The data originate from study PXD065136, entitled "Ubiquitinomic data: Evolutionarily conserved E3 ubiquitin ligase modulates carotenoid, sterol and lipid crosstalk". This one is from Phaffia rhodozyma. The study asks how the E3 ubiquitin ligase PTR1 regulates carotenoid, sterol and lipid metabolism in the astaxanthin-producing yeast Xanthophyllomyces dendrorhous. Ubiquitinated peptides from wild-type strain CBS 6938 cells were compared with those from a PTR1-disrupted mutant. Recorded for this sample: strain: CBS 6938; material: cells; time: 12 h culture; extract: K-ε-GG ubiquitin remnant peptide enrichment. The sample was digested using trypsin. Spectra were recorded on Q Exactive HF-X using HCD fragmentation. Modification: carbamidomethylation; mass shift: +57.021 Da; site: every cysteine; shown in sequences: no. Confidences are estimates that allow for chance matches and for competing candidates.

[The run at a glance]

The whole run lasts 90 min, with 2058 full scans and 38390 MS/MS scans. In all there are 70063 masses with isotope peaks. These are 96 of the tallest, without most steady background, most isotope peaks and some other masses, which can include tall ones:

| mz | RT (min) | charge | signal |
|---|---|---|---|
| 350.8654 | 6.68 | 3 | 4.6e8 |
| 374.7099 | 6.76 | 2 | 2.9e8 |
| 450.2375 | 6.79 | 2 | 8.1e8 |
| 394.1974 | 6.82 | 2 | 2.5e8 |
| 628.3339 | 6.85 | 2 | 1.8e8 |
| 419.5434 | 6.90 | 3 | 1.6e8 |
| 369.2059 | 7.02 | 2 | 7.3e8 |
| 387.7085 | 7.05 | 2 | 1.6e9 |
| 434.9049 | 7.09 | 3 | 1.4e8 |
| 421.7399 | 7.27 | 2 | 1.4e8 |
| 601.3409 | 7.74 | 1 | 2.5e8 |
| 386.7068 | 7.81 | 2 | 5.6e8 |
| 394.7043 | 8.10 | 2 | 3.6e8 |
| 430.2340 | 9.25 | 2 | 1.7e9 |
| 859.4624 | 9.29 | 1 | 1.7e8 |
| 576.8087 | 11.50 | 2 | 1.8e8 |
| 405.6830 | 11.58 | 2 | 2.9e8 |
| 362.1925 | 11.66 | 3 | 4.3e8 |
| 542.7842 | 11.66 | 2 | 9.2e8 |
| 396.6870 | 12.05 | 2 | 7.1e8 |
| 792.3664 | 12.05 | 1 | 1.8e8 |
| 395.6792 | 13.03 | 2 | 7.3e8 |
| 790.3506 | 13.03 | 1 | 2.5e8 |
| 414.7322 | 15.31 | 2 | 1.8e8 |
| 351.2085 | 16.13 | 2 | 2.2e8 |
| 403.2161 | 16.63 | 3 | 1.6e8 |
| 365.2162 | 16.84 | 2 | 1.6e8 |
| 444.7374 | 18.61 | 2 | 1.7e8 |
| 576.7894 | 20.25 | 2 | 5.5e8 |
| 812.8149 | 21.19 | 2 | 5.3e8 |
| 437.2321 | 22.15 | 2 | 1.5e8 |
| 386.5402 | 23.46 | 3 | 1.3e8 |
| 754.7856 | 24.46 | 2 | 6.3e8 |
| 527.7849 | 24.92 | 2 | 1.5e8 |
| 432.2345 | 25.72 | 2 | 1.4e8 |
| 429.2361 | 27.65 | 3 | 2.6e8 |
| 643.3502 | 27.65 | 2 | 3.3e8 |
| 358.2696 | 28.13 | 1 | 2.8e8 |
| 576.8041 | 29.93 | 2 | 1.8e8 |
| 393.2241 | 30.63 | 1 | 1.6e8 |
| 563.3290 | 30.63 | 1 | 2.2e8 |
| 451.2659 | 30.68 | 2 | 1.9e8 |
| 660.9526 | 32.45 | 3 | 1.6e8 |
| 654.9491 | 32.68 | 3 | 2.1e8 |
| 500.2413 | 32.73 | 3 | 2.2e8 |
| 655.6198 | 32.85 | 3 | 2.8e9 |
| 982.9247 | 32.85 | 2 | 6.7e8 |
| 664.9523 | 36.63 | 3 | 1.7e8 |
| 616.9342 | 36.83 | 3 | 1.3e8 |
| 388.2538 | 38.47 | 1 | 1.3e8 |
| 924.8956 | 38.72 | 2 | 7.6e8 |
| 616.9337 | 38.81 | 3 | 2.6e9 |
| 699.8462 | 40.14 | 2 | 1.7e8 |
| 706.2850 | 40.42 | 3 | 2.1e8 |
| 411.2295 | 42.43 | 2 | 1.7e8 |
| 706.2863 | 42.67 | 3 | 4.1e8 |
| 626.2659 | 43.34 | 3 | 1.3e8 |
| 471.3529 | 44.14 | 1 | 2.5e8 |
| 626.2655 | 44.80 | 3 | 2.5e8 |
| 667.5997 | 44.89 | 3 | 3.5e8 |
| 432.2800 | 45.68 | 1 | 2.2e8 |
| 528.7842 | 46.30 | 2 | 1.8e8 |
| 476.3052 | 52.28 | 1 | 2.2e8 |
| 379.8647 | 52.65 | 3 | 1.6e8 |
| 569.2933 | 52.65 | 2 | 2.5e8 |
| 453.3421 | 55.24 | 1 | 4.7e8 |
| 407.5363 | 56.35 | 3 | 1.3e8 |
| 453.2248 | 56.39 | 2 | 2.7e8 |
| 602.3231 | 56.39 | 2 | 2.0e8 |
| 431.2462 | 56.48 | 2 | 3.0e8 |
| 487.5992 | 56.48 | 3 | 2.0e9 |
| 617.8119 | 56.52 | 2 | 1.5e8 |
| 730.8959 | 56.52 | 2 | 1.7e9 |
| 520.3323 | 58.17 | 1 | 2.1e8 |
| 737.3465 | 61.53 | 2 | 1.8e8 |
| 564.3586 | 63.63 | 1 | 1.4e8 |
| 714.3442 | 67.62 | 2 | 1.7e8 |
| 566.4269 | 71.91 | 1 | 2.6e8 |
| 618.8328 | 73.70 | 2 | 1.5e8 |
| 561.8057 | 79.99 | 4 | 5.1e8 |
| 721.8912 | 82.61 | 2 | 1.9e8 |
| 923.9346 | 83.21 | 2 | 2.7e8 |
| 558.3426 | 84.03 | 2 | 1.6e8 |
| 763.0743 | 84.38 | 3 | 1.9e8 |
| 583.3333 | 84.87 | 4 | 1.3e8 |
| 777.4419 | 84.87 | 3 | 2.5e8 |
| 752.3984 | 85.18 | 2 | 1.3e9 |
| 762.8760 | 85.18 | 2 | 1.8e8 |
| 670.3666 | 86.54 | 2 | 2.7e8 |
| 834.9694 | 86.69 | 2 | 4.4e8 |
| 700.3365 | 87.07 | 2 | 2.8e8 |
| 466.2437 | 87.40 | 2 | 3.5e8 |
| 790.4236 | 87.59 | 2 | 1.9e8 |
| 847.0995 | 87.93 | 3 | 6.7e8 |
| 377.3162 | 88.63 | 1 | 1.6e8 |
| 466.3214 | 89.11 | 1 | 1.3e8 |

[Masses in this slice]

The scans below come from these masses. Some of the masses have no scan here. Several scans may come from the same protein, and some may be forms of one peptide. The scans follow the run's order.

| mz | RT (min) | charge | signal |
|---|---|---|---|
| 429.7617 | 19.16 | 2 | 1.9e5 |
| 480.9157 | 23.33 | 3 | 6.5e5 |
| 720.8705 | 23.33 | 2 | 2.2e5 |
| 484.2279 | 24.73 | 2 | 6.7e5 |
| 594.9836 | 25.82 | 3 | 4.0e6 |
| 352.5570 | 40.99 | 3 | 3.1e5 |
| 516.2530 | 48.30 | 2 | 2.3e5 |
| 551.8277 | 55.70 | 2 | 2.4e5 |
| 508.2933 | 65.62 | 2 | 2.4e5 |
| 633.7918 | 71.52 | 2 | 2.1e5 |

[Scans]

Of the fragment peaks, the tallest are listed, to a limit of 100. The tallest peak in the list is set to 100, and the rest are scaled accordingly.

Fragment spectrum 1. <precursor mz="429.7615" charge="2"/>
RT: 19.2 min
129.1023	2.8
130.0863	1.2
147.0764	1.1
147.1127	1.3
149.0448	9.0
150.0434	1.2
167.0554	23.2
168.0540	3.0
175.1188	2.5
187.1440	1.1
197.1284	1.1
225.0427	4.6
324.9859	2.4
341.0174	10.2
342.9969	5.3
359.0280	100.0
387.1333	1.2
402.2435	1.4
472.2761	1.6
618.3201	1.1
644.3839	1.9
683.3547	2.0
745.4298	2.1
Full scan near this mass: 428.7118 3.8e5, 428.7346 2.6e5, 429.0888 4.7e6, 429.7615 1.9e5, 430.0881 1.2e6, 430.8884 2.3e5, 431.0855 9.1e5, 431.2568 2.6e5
Peptide call: LGKAREGK (prob. 70%)
Annotated peaks:
y1-H2O: 129.10
y7: 745.43
y1: 147.11
y1-NH3: 130.09

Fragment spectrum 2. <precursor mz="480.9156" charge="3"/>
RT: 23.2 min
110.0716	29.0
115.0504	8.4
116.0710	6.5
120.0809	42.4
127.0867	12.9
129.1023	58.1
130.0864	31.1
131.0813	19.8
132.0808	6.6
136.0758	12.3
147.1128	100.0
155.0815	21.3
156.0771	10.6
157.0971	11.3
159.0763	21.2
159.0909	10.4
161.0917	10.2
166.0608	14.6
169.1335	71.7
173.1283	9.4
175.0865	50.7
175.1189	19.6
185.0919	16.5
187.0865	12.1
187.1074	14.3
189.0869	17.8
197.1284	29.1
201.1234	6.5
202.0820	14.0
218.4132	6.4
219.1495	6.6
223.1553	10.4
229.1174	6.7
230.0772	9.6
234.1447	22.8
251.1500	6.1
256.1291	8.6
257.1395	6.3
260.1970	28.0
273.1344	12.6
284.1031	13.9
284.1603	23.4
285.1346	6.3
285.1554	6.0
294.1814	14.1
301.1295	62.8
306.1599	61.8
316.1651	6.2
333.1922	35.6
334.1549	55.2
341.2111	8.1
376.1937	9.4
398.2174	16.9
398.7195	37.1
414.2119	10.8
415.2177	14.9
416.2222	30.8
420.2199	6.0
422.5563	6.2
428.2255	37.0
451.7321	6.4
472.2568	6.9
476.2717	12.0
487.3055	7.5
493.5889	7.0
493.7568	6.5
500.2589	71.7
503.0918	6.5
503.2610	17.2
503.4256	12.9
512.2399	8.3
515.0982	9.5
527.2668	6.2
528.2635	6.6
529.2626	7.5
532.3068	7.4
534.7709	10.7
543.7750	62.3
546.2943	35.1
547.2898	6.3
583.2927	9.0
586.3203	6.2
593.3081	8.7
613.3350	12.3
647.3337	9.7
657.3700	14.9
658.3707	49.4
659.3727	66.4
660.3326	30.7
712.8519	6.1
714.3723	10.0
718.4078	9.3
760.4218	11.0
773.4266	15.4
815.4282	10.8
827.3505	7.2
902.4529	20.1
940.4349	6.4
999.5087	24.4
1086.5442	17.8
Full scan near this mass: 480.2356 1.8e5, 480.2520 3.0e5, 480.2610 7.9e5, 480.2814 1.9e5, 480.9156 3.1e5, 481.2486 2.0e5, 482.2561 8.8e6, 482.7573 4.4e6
Peptide call: TGPVSPSTTHSELK (prob. 99%)
Annotated peaks:
y1: 147.11
y9 2+: 500.26
y10 2+: 543.78
y1-H2O: 129.10
y12 3+: 428.23
y1-NH3: 130.09
imm H: 110.07
y2: 260.20
y9: 999.51
PVS internal: 284.16
b2: 159.08
y8: 902.45
a2: 131.08
y10: 1086.54
y5: 613.34
y4: 476.27
y7: 815.43
y10-H2O 2+: 534.77
y6: 714.37
y11 2+: 593.31
b3: 256.13
y8 2+: 451.73

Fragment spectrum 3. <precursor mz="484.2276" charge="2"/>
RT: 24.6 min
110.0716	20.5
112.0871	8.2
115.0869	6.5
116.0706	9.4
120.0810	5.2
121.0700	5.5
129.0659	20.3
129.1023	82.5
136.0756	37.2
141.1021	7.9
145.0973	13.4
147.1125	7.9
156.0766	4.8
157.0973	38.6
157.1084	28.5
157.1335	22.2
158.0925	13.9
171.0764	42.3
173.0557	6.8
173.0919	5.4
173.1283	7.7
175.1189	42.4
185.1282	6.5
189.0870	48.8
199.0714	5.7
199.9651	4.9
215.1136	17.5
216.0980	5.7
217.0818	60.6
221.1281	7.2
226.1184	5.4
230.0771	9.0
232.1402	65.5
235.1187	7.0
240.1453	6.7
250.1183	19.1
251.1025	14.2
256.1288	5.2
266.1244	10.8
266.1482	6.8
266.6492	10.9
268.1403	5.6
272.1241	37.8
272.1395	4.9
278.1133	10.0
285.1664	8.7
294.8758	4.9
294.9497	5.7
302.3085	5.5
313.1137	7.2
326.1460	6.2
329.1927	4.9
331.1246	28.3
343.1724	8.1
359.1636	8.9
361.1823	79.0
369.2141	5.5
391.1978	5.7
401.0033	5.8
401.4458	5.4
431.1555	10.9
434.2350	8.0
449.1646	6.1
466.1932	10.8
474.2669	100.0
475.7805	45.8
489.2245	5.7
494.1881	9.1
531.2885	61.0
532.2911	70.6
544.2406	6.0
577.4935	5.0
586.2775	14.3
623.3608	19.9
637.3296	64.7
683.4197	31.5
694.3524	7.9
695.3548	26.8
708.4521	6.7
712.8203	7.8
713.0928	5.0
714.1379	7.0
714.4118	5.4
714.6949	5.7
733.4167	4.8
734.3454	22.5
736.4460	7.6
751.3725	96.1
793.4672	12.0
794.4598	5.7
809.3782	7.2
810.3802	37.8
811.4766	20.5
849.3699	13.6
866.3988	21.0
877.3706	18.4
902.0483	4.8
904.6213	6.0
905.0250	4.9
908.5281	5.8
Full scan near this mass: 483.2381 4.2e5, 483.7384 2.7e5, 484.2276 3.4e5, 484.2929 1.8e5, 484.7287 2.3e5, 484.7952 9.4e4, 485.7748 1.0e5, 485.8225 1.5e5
Peptide call: TDNYIEGR (prob. 99%)
Annotated peaks:
y4: 474.27
y6: 751.37
y3: 361.18
y2: 232.14
y5: 637.33
b2: 217.08
a2: 189.09
y1: 175.12
imm Y: 136.08
y1-H2O: 157.11
b3: 331.12
y6-NH3: 734.35
y7: 866.40
NY-CO internal: 250.12
y2-NH3: 215.11
y1-NH3: 158.09
y7-NH3: 849.37
a4: 466.19
NY internal: 278.11
b4: 494.19
DN internal: 230.08
imm R-NH3: 112.09
y3-H2O: 343.17
b3-H2O: 313.11
NYI internal: 391.20
b2-H2O: 199.07

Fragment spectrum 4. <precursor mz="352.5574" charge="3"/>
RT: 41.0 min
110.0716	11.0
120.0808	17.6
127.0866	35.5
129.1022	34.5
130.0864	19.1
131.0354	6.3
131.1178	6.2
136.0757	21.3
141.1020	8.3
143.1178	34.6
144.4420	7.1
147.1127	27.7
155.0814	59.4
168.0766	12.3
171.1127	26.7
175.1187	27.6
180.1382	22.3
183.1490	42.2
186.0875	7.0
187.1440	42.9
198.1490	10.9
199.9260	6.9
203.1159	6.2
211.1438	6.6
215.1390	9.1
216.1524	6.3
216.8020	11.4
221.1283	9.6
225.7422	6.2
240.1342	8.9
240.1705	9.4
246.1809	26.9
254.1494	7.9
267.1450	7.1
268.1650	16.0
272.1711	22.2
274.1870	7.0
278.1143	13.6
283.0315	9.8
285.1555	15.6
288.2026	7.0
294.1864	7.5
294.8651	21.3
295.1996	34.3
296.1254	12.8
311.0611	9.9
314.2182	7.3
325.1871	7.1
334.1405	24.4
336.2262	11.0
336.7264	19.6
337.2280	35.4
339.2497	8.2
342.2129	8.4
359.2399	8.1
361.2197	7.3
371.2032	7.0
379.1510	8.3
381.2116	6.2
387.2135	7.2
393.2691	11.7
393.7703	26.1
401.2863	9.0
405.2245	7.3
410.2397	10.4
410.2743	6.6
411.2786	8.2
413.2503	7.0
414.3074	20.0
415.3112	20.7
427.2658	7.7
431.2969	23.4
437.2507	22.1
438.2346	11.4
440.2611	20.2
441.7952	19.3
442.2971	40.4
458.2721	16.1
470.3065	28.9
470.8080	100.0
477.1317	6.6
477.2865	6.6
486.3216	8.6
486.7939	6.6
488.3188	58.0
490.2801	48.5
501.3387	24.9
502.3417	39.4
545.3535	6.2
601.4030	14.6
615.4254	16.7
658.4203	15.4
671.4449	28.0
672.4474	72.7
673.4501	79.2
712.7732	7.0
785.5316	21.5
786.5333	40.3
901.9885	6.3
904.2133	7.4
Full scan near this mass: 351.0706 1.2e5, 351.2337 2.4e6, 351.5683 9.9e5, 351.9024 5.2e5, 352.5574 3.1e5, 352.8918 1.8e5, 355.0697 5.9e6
Peptide call: GNVLLGTLIR (prob. 60%)
Annotated peaks:
y6: 672.45
y4: 502.34
y1: 175.12
y7: 785.53
y6 2+: 336.73
y7 2+: 393.27
y3: 401.29
y2: 288.20

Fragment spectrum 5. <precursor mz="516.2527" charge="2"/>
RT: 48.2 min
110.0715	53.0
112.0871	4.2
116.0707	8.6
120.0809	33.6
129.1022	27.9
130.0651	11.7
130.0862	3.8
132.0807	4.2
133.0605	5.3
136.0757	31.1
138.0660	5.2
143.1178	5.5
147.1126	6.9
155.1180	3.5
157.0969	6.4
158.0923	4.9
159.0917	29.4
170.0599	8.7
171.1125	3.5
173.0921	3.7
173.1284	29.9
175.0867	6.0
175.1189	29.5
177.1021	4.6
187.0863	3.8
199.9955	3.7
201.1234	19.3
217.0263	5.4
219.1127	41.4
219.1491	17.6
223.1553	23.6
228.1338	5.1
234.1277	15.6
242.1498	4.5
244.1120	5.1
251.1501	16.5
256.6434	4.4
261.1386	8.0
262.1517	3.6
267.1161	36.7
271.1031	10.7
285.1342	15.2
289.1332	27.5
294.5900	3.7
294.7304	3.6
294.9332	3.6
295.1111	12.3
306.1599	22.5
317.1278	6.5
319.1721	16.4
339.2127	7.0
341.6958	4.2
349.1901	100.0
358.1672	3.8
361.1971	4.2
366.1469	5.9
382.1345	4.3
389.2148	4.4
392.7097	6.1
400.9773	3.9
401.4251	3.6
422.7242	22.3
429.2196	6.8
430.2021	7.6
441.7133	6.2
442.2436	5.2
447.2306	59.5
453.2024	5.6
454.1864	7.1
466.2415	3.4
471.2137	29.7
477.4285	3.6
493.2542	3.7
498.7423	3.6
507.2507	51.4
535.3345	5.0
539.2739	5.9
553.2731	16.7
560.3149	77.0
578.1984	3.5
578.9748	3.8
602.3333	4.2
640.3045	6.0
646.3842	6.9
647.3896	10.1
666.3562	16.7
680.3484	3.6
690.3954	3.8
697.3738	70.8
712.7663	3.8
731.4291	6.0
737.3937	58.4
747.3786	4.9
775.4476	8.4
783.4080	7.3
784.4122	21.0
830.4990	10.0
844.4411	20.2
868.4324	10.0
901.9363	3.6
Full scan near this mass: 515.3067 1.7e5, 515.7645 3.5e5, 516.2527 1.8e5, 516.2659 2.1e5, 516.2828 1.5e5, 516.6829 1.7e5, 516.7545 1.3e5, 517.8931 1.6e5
Peptide call: YMALSYQR (prob. 99%)
Annotated peaks:
y6: 737.39
p-H2O 2+: 507.25
a2: 267.12
imm Y: 136.08
y1: 175.12
y4: 553.27
y5: 666.36
b2: 295.11
y7: 868.43
b3: 366.15
y1-NH3: 158.09
imm R-NH3: 112.09
y3: 466.24
Further peaks fit a co-eluting peptide: WFHIQGSR, charge 2, m/z 515.76; its peaks: y2 262.15, y3 319.17, y4 447.23, b3 471.21, y5 560.31, y6 697.37, y7 844.44

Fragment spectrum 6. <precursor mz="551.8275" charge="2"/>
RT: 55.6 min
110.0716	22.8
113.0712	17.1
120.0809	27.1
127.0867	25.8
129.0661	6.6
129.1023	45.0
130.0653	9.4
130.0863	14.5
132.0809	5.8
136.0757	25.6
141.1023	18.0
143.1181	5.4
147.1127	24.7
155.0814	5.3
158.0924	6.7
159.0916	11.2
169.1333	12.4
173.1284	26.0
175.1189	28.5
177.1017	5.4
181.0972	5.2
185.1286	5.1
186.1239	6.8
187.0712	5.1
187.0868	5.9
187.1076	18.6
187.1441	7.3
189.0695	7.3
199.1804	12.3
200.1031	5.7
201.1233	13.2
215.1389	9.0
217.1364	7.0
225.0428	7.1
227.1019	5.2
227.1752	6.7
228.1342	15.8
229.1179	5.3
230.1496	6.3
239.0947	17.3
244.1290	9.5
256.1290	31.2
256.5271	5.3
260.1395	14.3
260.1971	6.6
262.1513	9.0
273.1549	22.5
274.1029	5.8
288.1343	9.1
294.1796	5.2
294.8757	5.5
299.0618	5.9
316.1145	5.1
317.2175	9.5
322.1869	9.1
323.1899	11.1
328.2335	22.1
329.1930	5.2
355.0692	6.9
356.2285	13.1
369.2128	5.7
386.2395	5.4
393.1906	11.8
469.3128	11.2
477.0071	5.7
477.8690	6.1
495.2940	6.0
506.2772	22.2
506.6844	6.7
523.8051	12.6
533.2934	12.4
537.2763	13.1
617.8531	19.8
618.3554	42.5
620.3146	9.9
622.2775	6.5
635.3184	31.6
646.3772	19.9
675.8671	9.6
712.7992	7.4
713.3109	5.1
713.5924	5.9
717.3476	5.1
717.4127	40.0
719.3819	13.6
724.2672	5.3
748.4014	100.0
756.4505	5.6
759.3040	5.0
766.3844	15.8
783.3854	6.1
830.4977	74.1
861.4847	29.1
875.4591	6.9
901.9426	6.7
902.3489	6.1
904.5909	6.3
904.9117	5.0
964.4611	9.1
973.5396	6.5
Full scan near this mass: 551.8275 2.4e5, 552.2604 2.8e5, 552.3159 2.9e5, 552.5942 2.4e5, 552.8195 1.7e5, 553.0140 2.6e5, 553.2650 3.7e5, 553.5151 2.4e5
Peptide call: no confident match

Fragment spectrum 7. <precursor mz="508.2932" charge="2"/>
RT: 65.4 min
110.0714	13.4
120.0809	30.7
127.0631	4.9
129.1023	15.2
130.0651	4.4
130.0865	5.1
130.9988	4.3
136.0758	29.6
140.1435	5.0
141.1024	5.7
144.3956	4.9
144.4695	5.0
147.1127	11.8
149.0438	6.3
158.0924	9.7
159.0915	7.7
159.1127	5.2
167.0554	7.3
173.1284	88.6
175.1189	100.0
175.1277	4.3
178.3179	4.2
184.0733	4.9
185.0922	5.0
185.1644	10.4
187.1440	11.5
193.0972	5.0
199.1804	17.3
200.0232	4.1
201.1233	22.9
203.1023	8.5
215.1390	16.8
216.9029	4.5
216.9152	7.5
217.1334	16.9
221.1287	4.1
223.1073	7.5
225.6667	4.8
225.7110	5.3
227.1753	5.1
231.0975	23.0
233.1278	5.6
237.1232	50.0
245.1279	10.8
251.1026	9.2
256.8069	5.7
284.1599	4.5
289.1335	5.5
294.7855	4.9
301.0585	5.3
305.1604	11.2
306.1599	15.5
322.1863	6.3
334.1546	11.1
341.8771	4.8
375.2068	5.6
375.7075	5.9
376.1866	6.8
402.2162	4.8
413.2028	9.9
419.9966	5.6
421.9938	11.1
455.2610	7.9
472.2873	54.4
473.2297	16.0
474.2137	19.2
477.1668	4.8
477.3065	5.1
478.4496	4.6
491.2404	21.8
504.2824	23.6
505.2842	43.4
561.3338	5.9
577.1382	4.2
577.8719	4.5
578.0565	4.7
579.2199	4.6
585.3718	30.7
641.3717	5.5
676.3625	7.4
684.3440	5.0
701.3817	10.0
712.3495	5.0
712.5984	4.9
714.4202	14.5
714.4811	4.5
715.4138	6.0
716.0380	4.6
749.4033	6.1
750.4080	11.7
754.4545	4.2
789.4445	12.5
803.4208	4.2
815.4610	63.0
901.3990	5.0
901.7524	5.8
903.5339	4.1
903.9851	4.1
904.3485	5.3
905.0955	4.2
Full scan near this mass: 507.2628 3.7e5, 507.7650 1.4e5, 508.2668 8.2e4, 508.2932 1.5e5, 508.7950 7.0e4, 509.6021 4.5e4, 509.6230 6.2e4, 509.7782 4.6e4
Peptide call: SITELPSLR (prob. 90%)
Annotated peaks:
y1: 175.12
a2: 173.13
y7: 815.46
y4: 472.29
y5: 585.37
b2: 201.12
y6: 714.42
b4-H2O: 413.20
y1-NH3: 158.09
y4-NH3: 455.26
b3-H2O: 284.16

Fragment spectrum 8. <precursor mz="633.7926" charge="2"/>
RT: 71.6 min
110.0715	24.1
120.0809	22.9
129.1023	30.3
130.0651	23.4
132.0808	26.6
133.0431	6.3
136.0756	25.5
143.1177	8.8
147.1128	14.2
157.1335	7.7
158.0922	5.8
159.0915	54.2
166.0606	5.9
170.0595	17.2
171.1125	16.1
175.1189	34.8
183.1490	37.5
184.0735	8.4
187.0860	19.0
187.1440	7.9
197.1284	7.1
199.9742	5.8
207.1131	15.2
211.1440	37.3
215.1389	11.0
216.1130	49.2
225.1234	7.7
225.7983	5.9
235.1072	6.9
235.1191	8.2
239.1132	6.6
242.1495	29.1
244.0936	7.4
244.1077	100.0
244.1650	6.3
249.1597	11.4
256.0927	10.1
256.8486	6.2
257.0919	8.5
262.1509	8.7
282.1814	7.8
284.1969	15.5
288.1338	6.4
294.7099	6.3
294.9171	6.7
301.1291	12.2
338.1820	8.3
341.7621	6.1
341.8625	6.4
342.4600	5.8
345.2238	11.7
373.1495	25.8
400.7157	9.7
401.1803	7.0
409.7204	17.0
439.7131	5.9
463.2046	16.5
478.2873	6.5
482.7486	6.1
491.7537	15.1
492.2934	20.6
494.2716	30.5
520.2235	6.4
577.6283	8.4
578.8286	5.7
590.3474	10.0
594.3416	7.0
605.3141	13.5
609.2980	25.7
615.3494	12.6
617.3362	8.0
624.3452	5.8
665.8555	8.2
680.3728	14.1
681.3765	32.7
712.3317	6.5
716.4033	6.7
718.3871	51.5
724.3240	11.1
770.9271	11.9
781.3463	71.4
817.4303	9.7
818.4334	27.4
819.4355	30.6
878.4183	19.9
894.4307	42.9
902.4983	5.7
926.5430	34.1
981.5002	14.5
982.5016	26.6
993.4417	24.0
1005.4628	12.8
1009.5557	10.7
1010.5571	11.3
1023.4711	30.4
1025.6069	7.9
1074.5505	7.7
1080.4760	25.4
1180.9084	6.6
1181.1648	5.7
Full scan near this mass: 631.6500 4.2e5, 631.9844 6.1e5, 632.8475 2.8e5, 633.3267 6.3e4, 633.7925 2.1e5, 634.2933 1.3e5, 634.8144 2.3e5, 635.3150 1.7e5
Peptide call: GWELGDDGVYR (prob. 99%)
Annotated peaks:
b2: 244.11
y7: 781.35
imm W: 159.09
a2: 216.11
y8: 894.43
y1: 175.12
y4: 494.27
y9: 1023.47
b3: 373.15
y5: 609.30
imm Y: 136.08
y9-H2O: 1005.46
y6: 724.32
y2: 338.18
y1-NH3: 158.09

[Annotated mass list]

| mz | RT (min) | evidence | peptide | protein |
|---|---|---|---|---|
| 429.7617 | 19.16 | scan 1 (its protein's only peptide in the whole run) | LGKAREGK (uncertain) | DNA repair protein RHP57 (A0A0F7SQW6), if the peptide is right (rests on one peptide) |
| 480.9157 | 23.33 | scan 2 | TGPVSPSTTHSELK | AMP deaminase (A0A0F7SNI5) |
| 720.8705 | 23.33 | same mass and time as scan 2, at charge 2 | TGPVSPSTTHSELK | AMP deaminase (A0A0F7SNI5) |
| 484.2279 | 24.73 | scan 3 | TDNYIEGR | AMP deaminase (A0A0F7SNI5) |
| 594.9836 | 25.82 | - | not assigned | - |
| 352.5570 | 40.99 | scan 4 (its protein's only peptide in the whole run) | GNVLLGTLIR (uncertain) | WD40 repeat protein (A0A0F7SE72), if the peptide is right (rests on one peptide) |
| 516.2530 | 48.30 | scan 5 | YMALSYQR | AMP deaminase (A0A0F7SNI5) |
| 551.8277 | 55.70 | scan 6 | not assigned | - |
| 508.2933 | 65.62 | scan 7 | SITELPSLR | AMP deaminase (A0A0F7SNI5) |
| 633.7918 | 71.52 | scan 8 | GWELGDDGVYR | AMP deaminase (A0A0F7SNI5) |

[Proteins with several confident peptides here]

- Scans 2, 3, 5, 7 and 8: 5 peptides of AMP deaminase (A0A0F7SNI5, Phaffia rhodozyma). These scans cover residues 31-44, 124-131, 226-236, 247-255 and 410-417 of its 1037 residues.